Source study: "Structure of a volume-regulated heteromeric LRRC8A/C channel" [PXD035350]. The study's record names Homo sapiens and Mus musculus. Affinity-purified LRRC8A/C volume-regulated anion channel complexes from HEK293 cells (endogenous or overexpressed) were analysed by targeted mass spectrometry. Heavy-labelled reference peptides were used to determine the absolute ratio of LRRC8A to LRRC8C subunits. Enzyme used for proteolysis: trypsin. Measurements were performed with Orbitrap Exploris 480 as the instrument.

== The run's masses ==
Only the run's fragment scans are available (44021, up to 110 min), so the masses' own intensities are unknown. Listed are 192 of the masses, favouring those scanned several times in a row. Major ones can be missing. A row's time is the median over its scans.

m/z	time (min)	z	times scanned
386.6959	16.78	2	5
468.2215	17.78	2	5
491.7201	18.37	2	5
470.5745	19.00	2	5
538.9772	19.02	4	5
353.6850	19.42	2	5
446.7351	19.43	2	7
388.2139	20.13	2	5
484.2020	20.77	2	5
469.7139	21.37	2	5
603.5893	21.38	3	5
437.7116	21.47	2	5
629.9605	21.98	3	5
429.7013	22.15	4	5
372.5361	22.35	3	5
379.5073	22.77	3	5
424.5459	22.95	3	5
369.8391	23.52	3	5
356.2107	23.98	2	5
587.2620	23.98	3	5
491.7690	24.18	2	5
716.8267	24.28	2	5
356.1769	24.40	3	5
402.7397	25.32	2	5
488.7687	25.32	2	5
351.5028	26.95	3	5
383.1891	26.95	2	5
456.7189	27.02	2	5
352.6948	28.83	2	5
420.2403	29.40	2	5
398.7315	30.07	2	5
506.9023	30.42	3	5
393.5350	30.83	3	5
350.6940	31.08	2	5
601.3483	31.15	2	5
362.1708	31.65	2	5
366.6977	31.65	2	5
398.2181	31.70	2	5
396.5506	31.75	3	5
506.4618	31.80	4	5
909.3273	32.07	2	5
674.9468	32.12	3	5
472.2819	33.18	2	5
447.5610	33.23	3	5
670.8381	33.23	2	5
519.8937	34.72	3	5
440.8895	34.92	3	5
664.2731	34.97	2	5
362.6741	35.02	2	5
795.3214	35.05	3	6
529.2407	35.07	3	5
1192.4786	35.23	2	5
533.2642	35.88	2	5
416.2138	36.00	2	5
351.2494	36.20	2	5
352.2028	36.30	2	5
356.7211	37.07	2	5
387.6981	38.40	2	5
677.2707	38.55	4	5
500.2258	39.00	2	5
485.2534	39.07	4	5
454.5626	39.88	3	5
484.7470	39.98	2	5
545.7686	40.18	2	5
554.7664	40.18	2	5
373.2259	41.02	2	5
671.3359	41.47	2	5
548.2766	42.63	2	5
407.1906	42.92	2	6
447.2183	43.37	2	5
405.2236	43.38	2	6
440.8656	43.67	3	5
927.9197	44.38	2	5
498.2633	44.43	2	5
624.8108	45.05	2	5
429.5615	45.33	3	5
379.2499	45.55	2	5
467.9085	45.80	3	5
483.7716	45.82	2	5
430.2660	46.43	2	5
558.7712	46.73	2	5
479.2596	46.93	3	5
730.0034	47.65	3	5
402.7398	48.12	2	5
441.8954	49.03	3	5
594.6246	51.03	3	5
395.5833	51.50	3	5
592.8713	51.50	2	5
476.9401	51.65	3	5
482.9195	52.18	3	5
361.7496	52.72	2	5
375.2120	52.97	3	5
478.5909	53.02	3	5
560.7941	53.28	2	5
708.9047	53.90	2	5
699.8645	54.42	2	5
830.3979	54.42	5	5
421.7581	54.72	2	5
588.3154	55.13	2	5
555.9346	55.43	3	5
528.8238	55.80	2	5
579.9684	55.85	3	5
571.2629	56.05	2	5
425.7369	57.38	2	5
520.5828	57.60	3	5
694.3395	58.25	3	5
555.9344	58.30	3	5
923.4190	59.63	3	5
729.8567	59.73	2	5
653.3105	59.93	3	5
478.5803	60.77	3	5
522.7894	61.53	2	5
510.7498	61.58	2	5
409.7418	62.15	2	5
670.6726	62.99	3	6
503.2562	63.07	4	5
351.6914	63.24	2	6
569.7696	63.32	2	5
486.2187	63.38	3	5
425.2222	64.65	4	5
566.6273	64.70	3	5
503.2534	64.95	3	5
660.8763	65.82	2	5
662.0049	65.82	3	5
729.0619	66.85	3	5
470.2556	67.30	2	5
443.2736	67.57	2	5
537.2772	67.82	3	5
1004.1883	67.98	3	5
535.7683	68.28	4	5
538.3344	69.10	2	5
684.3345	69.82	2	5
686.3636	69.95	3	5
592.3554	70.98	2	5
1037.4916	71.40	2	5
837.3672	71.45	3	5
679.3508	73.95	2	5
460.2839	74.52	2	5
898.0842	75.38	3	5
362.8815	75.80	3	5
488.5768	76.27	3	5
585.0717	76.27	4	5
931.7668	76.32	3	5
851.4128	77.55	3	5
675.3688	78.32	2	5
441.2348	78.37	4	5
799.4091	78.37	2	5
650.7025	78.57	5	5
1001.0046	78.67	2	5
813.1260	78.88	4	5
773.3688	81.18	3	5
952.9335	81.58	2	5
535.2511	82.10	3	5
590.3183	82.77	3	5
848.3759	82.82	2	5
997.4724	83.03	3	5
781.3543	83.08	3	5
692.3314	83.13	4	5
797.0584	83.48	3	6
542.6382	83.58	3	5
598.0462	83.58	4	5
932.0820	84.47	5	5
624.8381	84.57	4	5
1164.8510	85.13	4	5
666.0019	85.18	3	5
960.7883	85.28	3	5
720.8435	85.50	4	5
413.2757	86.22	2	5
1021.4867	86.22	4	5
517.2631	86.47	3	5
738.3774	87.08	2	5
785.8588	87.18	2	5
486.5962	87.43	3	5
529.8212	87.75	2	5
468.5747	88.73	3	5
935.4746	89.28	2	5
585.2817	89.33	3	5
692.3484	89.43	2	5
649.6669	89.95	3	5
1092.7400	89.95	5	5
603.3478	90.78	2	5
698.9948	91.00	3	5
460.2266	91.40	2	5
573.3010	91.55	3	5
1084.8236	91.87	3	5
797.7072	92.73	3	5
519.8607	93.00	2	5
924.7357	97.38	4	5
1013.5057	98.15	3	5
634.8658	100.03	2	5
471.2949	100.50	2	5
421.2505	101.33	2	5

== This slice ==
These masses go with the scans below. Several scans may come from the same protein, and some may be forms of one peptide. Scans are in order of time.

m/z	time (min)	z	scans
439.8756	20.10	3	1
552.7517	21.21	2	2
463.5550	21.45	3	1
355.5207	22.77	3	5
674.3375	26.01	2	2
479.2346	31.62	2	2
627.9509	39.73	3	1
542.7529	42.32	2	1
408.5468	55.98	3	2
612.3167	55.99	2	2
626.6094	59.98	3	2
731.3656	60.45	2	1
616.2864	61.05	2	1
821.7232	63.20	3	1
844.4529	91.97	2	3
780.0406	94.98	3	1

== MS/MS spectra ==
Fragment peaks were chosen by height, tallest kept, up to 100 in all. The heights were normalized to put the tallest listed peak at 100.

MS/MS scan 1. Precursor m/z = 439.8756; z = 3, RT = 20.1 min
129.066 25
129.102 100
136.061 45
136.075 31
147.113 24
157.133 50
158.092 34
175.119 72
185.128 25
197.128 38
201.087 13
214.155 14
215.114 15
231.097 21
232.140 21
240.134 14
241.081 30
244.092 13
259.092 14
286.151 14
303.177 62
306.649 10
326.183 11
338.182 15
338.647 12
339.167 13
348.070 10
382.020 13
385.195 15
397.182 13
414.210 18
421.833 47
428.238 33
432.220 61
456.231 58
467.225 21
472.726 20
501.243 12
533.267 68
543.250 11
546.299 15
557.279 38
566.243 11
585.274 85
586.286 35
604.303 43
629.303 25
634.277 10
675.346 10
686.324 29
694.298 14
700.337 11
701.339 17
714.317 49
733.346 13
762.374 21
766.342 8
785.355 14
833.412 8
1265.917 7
Possible peptides:
  GRGGGAEEATEAGR	very high
From: Gamma-taxilin (TXLNG, Q9NUQ3)
Ions assigned:
y1+	175.119
y2+	232.140
y3+	303.177
y4+	432.220
y5+	533.267
y6+	604.303
y7+	733.346
b5+	385.195
b6+	456.231
b7+	585.274
b8+	714.317
b9+	785.355
y1-NH3+	158.092
y2-NH3+	215.114
y3-NH3+	286.151
y4-H2O+	414.210
a6+	428.238
a7+	557.279
a8+	686.324
int. GA	129.066
int. AE	201.087
int. TE	231.097
int. EE-H2O	241.081
int. EE	259.092

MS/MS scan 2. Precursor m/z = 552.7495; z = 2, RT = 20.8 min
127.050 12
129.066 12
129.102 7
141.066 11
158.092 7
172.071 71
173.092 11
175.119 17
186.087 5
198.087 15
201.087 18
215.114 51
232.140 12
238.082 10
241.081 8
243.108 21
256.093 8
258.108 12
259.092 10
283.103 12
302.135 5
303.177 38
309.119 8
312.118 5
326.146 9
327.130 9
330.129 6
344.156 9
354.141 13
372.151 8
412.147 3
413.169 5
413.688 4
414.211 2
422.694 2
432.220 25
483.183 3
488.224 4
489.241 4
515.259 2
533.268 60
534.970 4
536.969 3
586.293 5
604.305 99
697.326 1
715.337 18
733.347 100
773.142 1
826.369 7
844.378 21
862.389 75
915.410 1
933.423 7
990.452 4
Relative to scan 1, this peptide measures about 213.12 Da lighter. Shared peaks include scan 1's y1+, y2+, y3+, y4+, y5+, y6+ and y7+. Moved by the same mass: scan 1's b5+ to 172.071 (b3+ here), b6+ to 243.108 (b4+ here), b7+ to 372.151 (b5+ here).
Possible peptides:
  GGGAEEATEAGR	very high
From: Gamma-taxilin (TXLNG, Q9NUQ3)
Ions assigned:
y1+	175.119
y2+	232.140
y3+	303.177
y4+	432.220
y5+	533.268
y6+	604.305
y7+	733.347
y8+	862.389
y9+	933.423
y10+	990.452
b3+	172.071
b4+	243.108
b5+	372.151
y1-NH3+	158.092
y2-NH3+	215.114
y4-H2O+	414.211
y5-H2O+	515.259
y6-H2O+	586.293
y7-H2O+	715.337
y8-H2O+	844.378
y8-H2O++	422.694
y9-H2O+	915.410
b5-H2O+	354.141
b6-H2O+	483.183
a5+	344.156
int. GA	129.066
int. AT	173.092
int. GGA	186.087
int. AE	201.087
int. EE-H2O	241.081
int. GAE	258.108
int. EE	259.092
int. EAT	302.135
int. AEE-H2O	312.118
int. AEE	330.129

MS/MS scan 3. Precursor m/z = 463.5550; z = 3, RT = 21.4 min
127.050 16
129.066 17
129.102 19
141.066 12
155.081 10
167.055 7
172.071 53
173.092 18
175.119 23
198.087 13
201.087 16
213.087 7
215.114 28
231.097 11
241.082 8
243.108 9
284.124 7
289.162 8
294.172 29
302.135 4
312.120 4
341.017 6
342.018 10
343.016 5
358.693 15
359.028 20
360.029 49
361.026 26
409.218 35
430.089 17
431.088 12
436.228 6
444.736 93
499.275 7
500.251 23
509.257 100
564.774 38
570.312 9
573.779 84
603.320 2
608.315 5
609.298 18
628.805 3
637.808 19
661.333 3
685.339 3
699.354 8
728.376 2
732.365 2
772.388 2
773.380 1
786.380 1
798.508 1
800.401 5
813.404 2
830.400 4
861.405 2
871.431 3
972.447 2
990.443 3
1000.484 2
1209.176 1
Against scan 2, this peptide measures about 284.16 Da heavier. The peaks in common include scan 2's b3+, b4+ and y1+.
Possible peptides:
  GGGAEEATEAGR(+14.02)GGR	high
From: Gamma-taxilin (TXLNG, Q9NUQ3)
Ions assigned:
y1+	175.119
y3+	289.162
y6++	294.172
y7++	358.693
y8++	409.218
y9++	444.736
y10++	509.257
y11++	573.779
y12++	609.298
y13++	637.808
b3+	172.071
b4+	243.108
y2-NH3+	215.114
y5-NH3+	499.275
y6-NH3+	570.312
y7-NH3+	699.354
y8-NH3+	800.401
y9-NH3+	871.431
y10-NH3+	1000.484
y10-H2O++	500.251
y11-H2O++	564.774
y13-H2O++	628.805
int. GA	129.066
int. AT-H2O	155.081
int. AT	173.092
int. AE	201.087
int. TE-H2O	213.087
int. TE	231.097
int. EAT-H2O	284.124
int. EAT	302.135

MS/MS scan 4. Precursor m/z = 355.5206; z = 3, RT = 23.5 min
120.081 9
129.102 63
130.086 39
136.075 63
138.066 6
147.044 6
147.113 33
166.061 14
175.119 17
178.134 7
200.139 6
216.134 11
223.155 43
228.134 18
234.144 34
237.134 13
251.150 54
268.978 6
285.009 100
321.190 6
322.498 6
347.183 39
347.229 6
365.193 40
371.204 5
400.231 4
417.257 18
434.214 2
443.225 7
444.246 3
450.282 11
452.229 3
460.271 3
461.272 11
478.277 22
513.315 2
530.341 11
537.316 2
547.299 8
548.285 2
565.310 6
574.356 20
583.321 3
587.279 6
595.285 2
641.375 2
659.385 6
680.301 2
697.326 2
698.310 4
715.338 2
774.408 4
Possible peptides:
  VHLQSEHSK	very high
From: Gamma-taxilin (TXLNG, Q9NUQ3)
Ions assigned:
y1+	147.113
y2+	234.144
y3+	371.204
y5+	587.279
y6+	715.338
y8+++	322.498
b2+	237.134
b4+	478.277
b5+	565.310
y1-H2O+	129.102
y1-NH3+	130.086
y2-H2O+	216.134
y6-H2O+	697.326
y6-NH3+	698.310
b4-H2O+	460.271
b5-H2O+	547.299
b5-NH3+	548.285
a4+	450.282
a5+	537.316
Probable co-eluting peptide: YEDEINKR [z=3] - y1+ 175.119, y3+ 417.257, y4+ 530.341, y5+ 659.385, y6+ 774.408

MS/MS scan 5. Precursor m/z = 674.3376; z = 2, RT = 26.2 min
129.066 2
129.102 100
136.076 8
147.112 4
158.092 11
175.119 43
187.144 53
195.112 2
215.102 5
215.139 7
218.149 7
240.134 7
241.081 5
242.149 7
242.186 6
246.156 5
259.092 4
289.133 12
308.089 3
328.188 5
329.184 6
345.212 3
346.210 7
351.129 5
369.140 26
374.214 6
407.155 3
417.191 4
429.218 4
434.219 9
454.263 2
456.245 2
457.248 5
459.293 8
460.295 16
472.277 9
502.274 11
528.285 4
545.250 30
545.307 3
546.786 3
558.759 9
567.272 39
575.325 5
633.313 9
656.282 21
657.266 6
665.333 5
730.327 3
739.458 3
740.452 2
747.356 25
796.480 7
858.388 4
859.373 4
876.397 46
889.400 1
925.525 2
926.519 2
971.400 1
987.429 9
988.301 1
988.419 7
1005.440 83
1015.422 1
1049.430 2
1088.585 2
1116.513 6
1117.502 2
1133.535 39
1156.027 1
Possible peptides:
  TLKEENMQQAR	very high
From: Gamma-taxilin (TXLNG, Q9NUQ3)
Ions assigned:
y1+	175.119
y2+	246.156
y3+	374.214
y4+	502.274
y5+	633.313
y6+	747.356
y7+	876.397
y8+	1005.440
y9+	1133.535
y9++	567.272
b2+	215.139
b4+	472.277
y1-NH3+	158.092
y6-NH3+	730.327
y7-H2O+	858.388
y7-NH3+	859.373
y8-H2O+	987.429
y8-NH3+	988.419
y9-NH3+	1116.513
y9-NH3++	558.759
b4-H2O+	454.263
a2+	187.144
p-H2O++	665.333
int. EE-H2O	241.081
int. LK	242.186
int. EE	259.092

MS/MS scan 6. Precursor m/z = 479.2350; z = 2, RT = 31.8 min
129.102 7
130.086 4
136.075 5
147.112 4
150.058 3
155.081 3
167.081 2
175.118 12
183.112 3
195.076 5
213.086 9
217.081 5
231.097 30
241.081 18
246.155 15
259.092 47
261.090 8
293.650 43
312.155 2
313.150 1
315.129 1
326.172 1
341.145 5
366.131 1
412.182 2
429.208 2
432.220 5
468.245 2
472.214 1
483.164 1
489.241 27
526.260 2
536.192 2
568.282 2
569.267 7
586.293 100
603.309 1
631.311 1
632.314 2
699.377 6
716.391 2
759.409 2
Possible peptides:
  EEIPGGEAR	very high
From: Gamma-taxilin (TXLNG, Q9NUQ3)
Ions assigned:
y1+	175.118
y2+	246.155
y4+	432.220
y5+	489.241
y6+	586.293
y6++	293.650
y7+	699.377
b2+	259.092
y5-NH3+	472.214
y6-H2O+	568.282
y6-NH3+	569.267
b2-H2O+	241.081
a2+	231.097
int. PG	155.081
int. GGEA	315.129
int. PGGE	341.145
int. PGGEA	412.182

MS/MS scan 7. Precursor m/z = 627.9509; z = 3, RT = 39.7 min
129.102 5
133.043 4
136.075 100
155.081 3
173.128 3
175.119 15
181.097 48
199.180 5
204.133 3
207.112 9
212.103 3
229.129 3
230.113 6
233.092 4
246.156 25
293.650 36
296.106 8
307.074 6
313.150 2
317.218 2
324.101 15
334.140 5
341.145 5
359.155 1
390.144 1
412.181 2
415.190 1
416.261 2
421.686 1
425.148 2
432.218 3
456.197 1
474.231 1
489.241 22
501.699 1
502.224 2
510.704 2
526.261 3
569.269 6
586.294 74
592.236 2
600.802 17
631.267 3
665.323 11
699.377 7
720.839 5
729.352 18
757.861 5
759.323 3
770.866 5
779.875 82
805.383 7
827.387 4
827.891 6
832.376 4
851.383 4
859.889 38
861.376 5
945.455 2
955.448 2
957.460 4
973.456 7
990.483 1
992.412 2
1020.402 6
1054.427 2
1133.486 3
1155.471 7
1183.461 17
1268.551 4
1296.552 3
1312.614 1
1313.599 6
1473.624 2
Compared with scan 6, the neutral mass is about 924.38 Da heavier. Shared peaks include that scan's y1+, y2+, y4+, y5+, y6+, y6++ and y7+. Shifted by that mass: that scan's b2+ to 1183.461 (b9+ here).
Possible peptides:
  YC(+57.02)TQESREEIPGGEAR	very high
From: Gamma-taxilin (TXLNG, Q9NUQ3)
Ions assigned:
y1+	175.119
y2+	246.156
y4+	432.218
y5+	489.241
y6+	586.294
y6++	293.650
y7+	699.377
y9+	957.460
y11++	600.802
y12++	665.323
y13++	729.352
y14++	779.875
y15++	859.889
b2+	324.101
b3+	425.148
b8+	1054.427
b9+	1183.461
b9++	592.236
b10+	1296.552
y2-NH3+	229.129
y4-NH3+	415.190
y6-NH3+	569.269
y12-NH3+	1312.614
y13-NH3++	720.839
y14-H2O++	770.866
y15-NH3++	851.383
a2+	296.106
a9+	1155.471
a10+	1268.551
int. PG	155.081
int. PGG	212.103
int. TQ	230.113
int. PGGE	341.145
int. TQE	359.155
int. C(+57.02)TQ	390.144
int. PGGEA	412.181
int. ESRE	502.224
Imm-C(cam)	133.043
Imm-Y	136.075

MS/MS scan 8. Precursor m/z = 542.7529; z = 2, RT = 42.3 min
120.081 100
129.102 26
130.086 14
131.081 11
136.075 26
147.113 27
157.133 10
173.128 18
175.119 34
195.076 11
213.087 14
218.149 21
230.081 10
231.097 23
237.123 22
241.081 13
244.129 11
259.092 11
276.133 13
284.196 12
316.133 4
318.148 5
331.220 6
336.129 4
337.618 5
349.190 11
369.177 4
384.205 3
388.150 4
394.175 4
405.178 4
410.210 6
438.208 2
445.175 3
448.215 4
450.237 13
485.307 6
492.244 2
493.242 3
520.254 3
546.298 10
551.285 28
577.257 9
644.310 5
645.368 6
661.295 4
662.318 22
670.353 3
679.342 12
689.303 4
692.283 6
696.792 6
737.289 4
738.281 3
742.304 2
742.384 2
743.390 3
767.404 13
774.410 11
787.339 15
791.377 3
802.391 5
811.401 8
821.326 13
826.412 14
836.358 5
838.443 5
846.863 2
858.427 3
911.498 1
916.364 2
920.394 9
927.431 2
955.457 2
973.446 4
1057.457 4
Possible peptides:
  EEFQTTMAK	very high
From: Gamma-taxilin (TXLNG, Q9NUQ3)
Ions assigned:
y1+	147.113
y2+	218.149
y3+	349.190
y4+	450.237
y5+	551.285
y6+	679.342
y7+	826.412
y8+	955.457
b2+	259.092
y1-H2O+	129.102
y1-NH3+	130.086
y6-NH3+	662.318
b2-H2O+	241.081
b3-H2O+	388.150
a2+	231.097
int. FQ	276.133
int. EFQ	405.178
Imm-F	120.081

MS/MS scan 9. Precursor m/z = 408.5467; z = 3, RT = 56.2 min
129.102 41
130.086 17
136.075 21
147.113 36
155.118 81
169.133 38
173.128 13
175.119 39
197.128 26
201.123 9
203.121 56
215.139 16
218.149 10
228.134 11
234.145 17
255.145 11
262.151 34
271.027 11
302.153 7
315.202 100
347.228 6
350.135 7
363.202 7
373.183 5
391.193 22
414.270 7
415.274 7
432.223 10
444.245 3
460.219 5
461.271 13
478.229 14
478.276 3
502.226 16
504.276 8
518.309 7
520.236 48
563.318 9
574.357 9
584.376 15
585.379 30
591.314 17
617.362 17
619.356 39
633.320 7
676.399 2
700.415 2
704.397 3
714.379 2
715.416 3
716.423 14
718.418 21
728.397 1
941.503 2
Possible peptides:
  KYADLLEESR	very high
From: Gamma-taxilin (TXLNG, Q9NUQ3)
Ions assigned:
y1+	175.119
y2+	262.151
y3+	391.193
y4+	520.236
y5+	633.320
b3+	363.202
b4+	478.229
b5+	591.314
b6+	704.397
y3-H2O+	373.183
y4-H2O+	502.226
y6-H2O+	728.397
b4-H2O+	460.219
a5+	563.318
a6+	676.399
int. YAD	350.135
Imm-Y	136.075
Probable co-eluting peptide: VMGLVPAK [z=2] - y1+ 147.113, y2+ 218.149, y3+ 315.202, y4+ 414.270, y6+ 584.376, y7+ 715.416

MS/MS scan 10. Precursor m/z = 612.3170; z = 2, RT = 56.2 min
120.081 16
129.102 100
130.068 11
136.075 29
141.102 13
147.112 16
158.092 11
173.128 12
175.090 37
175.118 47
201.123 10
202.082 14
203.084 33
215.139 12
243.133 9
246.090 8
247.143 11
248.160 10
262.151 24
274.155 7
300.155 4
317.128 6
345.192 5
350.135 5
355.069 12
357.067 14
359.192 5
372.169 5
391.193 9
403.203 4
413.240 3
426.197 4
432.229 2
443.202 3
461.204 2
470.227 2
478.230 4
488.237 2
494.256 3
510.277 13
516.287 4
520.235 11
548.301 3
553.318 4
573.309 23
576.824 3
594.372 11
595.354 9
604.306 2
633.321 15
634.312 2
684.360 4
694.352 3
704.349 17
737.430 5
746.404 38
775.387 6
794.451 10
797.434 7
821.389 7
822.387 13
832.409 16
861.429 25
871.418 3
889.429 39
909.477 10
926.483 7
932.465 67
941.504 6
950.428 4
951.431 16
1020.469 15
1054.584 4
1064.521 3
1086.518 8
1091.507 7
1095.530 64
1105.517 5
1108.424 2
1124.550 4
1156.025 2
The same neutral mass as scan 9, in a different charge state and at about the same time. Shared peaks include that scan's b4+, y1+, y2+, y3+, y4+ and y5+.
Possible peptides:
  KYADLLEESR	very high
From: Gamma-taxilin (TXLNG, Q9NUQ3)
Ions assigned:
y1+	175.118
y2+	262.151
y3+	391.193
y4+	520.235
y5+	633.321
y6+	746.404
y7+	861.429
y8+	932.465
y9+	1095.530
b4+	478.230
y1-NH3+	158.092
b2-H2O+	274.155
b3-H2O+	345.192
b4-NH3+	461.204
int. ADL	300.155
int. YAD	350.135
int. ADLL	413.240
Imm-Y	136.075

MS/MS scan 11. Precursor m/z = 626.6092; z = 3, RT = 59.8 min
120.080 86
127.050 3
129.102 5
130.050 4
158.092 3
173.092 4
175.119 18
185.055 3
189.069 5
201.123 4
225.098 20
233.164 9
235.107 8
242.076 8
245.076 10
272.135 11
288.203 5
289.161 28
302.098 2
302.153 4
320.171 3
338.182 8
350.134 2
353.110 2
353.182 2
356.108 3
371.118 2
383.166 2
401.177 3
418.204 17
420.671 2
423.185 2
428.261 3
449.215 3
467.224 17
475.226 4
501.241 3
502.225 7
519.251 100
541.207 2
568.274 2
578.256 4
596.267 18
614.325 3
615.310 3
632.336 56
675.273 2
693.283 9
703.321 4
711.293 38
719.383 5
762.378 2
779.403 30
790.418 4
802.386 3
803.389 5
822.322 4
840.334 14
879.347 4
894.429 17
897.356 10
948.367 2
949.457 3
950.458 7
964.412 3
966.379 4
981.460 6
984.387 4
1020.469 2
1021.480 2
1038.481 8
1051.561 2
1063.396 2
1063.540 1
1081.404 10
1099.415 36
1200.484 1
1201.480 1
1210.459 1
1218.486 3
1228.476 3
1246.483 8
Possible peptides:
  HSLEEDEGSDFITENR	very high
From: Gamma-taxilin (TXLNG, Q9NUQ3)
Ions assigned:
y1+	175.119
y2+	289.161
y3+	418.204
y4+	519.251
y5+	632.336
y6+	779.403
y7+	894.429
y8+	981.460
y9+	1038.481
b2+	225.098
b3+	338.182
b4+	467.224
b5+	596.267
b6+	711.293
b7+	840.334
b7++	420.671
b8+	897.356
b9+	984.387
b10+	1099.415
b11+	1246.483
y1-NH3+	158.092
y2-NH3+	272.135
y3-NH3+	401.177
y4-H2O+	501.241
y4-NH3+	502.225
y5-H2O+	614.325
y5-NH3+	615.310
y6-NH3+	762.378
y9-H2O+	1020.469
b3-H2O+	320.171
b4-H2O+	449.215
b5-H2O+	578.256
b6-H2O+	693.283
b7-H2O+	822.322
b8-H2O+	879.347
b9-H2O+	966.379
b10-H2O+	1081.404
b10-H2O++	541.207
b11-H2O+	1228.476
a5+	568.274
a11+	1218.486
int. SL	201.123
int. ED	245.076
int. DEG	302.098
int. SDF	350.134
Imm-F	120.080
y9-H2O+ M+1	1021.480
Probable co-eluting peptide: GMIFVC(+57.02)SATHK [z=2] - b2+ 189.069, b3+ 302.153, y6+ 703.321, y7+ 802.386, y8+ 949.457

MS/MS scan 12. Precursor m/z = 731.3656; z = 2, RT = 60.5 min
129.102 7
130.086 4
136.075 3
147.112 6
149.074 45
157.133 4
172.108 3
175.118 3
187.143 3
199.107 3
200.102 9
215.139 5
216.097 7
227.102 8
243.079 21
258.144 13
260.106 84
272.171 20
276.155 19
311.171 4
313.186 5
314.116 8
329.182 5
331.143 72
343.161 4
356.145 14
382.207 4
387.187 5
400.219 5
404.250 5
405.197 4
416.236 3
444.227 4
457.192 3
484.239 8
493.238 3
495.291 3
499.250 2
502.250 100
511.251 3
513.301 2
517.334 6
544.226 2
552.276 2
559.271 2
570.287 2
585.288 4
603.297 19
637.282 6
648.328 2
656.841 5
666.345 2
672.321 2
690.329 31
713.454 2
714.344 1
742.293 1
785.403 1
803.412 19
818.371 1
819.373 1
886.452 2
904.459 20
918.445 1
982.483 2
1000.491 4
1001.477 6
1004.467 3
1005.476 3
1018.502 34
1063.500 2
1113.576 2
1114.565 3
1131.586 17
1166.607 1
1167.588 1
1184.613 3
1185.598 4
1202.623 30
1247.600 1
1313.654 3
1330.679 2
Possible peptides:
  MQALNTLSTPEEK	very high
From: Gamma-taxilin (TXLNG, Q9NUQ3) (or a close relative)
Ions assigned:
y1+	147.112
y2+	276.155
y3+	405.197
y4+	502.250
y5+	603.297
y6+	690.329
y7+	803.412
y8+	904.459
y9+	1018.502
y10+	1131.586
y11+	1202.623
y12+	1330.679
b2+	260.106
b3+	331.143
b4+	444.227
y1-H2O+	129.102
y1-NH3+	130.086
y2-H2O+	258.144
y3-H2O+	387.187
y4-H2O+	484.239
y5-H2O+	585.288
y6-H2O+	672.321
y7-H2O+	785.403
y8-H2O+	886.452
y9-H2O+	1000.491
y9-NH3+	1001.477
y10-H2O+	1113.576
y10-NH3+	1114.565
y11-H2O+	1184.613
y11-NH3+	1185.598
y12-NH3+	1313.654
y12-H2O++	656.841
b2-NH3+	243.079
b3-NH3+	314.116
int. QA-CO	172.108
int. TL-CO	187.143
int. TP	199.107
int. QA	200.102
int. TL	215.139
int. NT	216.097
int. PE	227.102
int. LNT-H2O	311.171
int. QAL	313.186
int. LNT	329.182
int. PEE	356.145
int. ALNT	400.219
int. TPEE	457.192

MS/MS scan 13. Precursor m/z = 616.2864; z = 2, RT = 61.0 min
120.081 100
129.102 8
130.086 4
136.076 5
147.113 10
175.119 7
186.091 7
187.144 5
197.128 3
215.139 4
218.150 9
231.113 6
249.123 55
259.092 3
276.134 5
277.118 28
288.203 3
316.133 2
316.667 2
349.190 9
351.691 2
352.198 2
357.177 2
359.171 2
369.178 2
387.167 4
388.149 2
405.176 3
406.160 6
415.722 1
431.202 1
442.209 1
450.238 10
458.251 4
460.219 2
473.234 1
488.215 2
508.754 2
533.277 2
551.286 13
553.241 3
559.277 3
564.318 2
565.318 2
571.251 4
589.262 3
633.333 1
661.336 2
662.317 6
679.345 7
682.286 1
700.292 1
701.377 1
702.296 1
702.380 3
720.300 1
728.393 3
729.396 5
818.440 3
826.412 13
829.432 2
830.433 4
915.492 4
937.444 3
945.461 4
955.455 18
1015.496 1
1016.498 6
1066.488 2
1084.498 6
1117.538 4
Relative to scan 8, the neutral mass is about 147.07 Da heavier. Shared peaks include scan 8's y1+, y2+, y3+, y4+, y5+, y6+, y7+ and y8+. Moved by the same mass: scan 8's b2+ to 406.160 (b3+ here).
Possible peptides:
  FEEFQTTMAK	very high
From: Gamma-taxilin (TXLNG, Q9NUQ3)
Ions assigned:
y1+	147.113
y2+	218.150
y3+	349.190
y4+	450.238
y5+	551.286
y6+	679.345
y7+	826.412
y8+	955.455
y9+	1084.498
b2+	277.118
b3+	406.160
y1-H2O+	129.102
y1-NH3+	130.086
y5-H2O+	533.277
y6-H2O+	661.336
y6-NH3+	662.317
y8-H2O+	937.444
y9-H2O+	1066.488
b3-H2O+	388.149
a2+	249.123
int. EE	259.092
int. FQ	276.134
int. EFQ-H2O	387.167
int. EFQ	405.176
Imm-F	120.081
Probable co-eluting peptide: ITADGAHFELR [z=2] - y1+ 175.119, b2+ 215.139, y2+ 288.203, y4+ 564.318, y5+ 701.377, y7+ 829.432, y9+ 1015.496

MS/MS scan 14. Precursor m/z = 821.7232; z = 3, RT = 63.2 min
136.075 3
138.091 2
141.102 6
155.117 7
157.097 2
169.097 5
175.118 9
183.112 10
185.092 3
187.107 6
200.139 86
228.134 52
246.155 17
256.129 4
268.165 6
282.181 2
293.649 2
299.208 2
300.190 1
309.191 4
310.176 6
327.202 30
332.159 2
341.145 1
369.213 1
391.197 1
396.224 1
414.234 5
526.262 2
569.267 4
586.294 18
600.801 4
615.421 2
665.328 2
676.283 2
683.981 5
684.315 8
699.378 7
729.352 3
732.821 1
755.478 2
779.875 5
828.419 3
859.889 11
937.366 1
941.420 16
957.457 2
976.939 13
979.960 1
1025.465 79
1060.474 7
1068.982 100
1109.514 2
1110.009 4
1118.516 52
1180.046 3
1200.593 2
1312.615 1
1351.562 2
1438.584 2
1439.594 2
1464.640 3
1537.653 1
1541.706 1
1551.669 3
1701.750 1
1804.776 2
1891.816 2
Against scan 7, the neutral mass is about 581.32 Da heavier. Shared peaks include that scan's y6++, y7+, y9+, y11++, y12++, y13++, y14++ and y15++.
Possible peptides:
  NLVSPAYC(+57.02)TQESREEIPGGEAR	very high
From: Gamma-taxilin (TXLNG, Q9NUQ3)
Ions assigned:
y1+	175.118
y2+	246.155
y6+	586.294
y6++	293.649
y7+	699.378
y8+	828.419
y9+	957.457
y11+	1200.593
y11++	600.801
y12++	665.328
y13++	729.352
y14++	779.875
y15++	859.889
y16++	941.420
y17++	976.939
y18++	1025.465
y19++	1068.982
y20++	1118.516
b2+	228.134
b3+	327.202
b4+	414.234
b20++	1109.514
y6-NH3+	569.267
y12-NH3+	1312.615
y14-NH3+	1541.706
y15-NH3+	1701.750
y19-NH3++	1060.474
y20-NH3++	1110.009
b3-H2O+	309.191
b3-NH3+	310.176
b4-H2O+	396.224
a2+	200.139
a3+	299.208
int. PA-CO	141.102
int. SP-CO	157.097
int. PA	169.097
int. SP	185.092
int. VS	187.107
int. SPA	256.129
int. IPG	268.165
int. LVS-H2O	282.181
int. LVS	300.190
int. PAY	332.159
int. PGGE	341.145
Imm-Y	136.075

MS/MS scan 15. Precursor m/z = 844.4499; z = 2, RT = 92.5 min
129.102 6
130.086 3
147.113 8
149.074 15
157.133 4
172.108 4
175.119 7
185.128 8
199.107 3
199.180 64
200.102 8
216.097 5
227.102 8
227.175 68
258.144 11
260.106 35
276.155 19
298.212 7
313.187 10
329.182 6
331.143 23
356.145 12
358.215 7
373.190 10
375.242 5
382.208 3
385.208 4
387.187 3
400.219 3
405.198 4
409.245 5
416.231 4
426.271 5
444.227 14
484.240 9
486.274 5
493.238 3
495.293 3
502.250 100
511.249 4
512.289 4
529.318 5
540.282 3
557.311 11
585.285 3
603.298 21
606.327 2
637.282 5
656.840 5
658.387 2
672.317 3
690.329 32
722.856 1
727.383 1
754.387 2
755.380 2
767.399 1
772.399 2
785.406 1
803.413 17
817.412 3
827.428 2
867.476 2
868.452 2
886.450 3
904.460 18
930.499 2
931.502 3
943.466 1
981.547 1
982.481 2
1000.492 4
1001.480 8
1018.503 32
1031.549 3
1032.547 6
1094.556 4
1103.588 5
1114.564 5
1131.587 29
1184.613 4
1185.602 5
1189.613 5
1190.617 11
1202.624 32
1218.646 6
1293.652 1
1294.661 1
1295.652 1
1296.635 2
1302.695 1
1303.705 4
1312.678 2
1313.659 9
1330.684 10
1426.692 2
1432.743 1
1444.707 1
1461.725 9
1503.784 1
Compared with scan 12, this peptide measures about 226.17 Da heavier. Shared peaks include that scan's y5+, y6+, y7+, y8+, y9+, y10+, y11+ and y12+. Shifted by that mass: that scan's b2+ to 486.274 (b4+ here), b3+ to 557.311 (b5+ here).
Possible peptides:
  LLMQALNTLSTPEEK	very high
From: Gamma-taxilin (TXLNG, Q9NUQ3) (or a close relative)
Ions assigned:
y1+	147.113
y2+	276.155
y3+	405.198
y4+	502.250
y5+	603.298
y6+	690.329
y7+	803.413
y8+	904.460
y9+	1018.503
y10+	1131.587
y11+	1202.624
y12+	1330.684
y13+	1461.725
b2+	227.175
b3+	358.215
b4+	486.274
b5+	557.311
y1-H2O+	129.102
y1-NH3+	130.086
y2-H2O+	258.144
y3-H2O+	387.187
y4-H2O+	484.240
y5-H2O+	585.285
y6-H2O+	672.317
y7-H2O+	785.406
y8-H2O+	886.450
y9-H2O+	1000.492
y9-NH3+	1001.480
y10-NH3+	1114.564
y11-H2O+	1184.613
y11-NH3+	1185.602
y12-H2O+	1312.678
y12-NH3+	1313.659
y12-H2O++	656.840
y13-NH3+	1444.707
y13-NH3++	722.856
b5-NH3+	540.282
b8-H2O+	867.476
b8-NH3+	868.452
b9-NH3+	981.547
a2+	199.180
a5+	529.318
int. AL-CO	157.133
int. QA-CO	172.108
int. AL	185.128
int. TP	199.107
int. QA	200.102
int. NT	216.097
int. PE	227.102
int. MQ	260.106
int. QAL	313.187
int. LNT	329.182
int. MQA	331.143
int. PEE	356.145
int. LMQ	373.190
int. ALNT	400.219
int. LMQA	444.227

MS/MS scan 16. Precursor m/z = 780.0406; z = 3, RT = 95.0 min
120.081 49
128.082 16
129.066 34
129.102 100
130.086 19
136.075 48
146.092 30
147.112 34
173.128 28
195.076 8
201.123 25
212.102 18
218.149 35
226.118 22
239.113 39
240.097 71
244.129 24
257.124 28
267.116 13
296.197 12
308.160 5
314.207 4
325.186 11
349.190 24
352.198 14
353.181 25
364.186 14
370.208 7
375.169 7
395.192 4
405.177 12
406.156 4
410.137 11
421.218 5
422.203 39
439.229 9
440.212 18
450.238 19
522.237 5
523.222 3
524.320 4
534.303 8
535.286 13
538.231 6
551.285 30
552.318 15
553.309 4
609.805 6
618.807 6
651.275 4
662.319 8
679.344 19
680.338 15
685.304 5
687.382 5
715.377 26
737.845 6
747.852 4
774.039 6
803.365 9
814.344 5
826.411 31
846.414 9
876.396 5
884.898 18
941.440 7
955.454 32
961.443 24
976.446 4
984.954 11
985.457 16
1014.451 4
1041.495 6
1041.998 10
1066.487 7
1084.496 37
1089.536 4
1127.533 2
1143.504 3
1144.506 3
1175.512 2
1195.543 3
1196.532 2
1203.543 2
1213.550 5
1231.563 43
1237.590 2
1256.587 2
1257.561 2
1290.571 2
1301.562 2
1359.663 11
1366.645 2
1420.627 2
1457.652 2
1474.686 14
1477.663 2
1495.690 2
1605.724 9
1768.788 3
Relative to scan 13, this peptide measures about 1106.54 Da heavier. Recurring here: scan 13's y2+, y3+, y4+, y5+, y6+, y7+, y8+ and y9+.
Possible peptides:
  QQLSLYMDKFEEFQTTMAK	very high
From: Gamma-taxilin (TXLNG, Q9NUQ3)
Ions assigned:
y1+	147.112
y2+	218.149
y3+	349.190
y4+	450.238
y5+	551.285
y6+	679.344
y7+	826.411
y8+	955.454
y9+	1084.496
y10+	1231.563
y11+	1359.663
y11++	680.338
y12+	1474.686
y12++	737.845
y13+	1605.724
y13++	803.365
y14+	1768.788
y14++	884.898
y15++	941.440
y16++	984.954
y17++	1041.495
b2+	257.124
b3+	370.208
y1-H2O+	129.102
y1-NH3+	130.086
y2-NH3+	201.123
y6-NH3+	662.319
y9-H2O+	1066.487
y10-H2O+	1213.550
y12-NH3+	1457.652
y16-NH3++	976.446
b2-H2O+	239.113
b2-NH3+	240.097
b3-H2O+	352.198
b3-NH3+	353.181
b4-H2O+	439.229
b4-NH3+	440.212
b5-H2O+	552.318
b6-H2O+	715.377
b7-H2O+	846.414
b8-H2O+	961.443
b9-H2O+	1089.536
b10-NH3+	1237.590
b10-H2O++	618.807
b12-H2O++	747.852
p-H2O+++	774.039
int. DK	244.129
int. LSL-H2O	296.197
int. LSL	314.207
int. SLY	364.186
int. MDK	375.169
int. EFQ	405.177
int. YMD	410.137
int. MDKF	522.237
int. LYMD	523.222
int. YMDK	538.231
Imm-F	120.081
Imm-Y	136.075
y16++ M+1	985.457
y17++ M+1	1041.998

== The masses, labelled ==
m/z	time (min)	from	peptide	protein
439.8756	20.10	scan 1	GRGGGAEEATEAGR	TXLNG
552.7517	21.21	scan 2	GGGAEEATEAGR	TXLNG
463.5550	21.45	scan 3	GGGAEEATEAGR(+14.02)GGR	TXLNG
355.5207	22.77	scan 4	VHLQSEHSK	TXLNG
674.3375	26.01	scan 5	TLKEENMQQAR	TXLNG
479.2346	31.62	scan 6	EEIPGGEAR	TXLNG
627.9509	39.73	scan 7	YC(+57.02)TQESREEIPGGEAR	TXLNG
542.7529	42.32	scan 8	EEFQTTMAK	TXLNG
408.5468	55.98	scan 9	KYADLLEESR	TXLNG
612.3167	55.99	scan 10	KYADLLEESR	TXLNG
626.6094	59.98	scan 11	HSLEEDEGSDFITENR	TXLNG
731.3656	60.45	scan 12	MQALNTLSTPEEK	TXLNG (or a close relative)
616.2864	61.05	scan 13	FEEFQTTMAK	TXLNG
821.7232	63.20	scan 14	NLVSPAYC(+57.02)TQESREEIPGGEAR	TXLNG
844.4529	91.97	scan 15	LLMQALNTLSTPEEK	TXLNG (or a close relative)
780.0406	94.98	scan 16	QQLSLYMDKFEEFQTTMAK	TXLNG

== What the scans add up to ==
- Scans 1, 2, 3, 4, 5, 6, 7, 8, 9, 10, 11, 12, 13, 14, 15 and 16: 15 peptides of Gamma-taxilin (TXLNG, Q9NUQ3). These scans cover residues 11-27, 78-115, 141-155, 162-171, 192-200, 221-231 and 352-370 of its 528 residues. 2 of the peptides could also come from a close relative.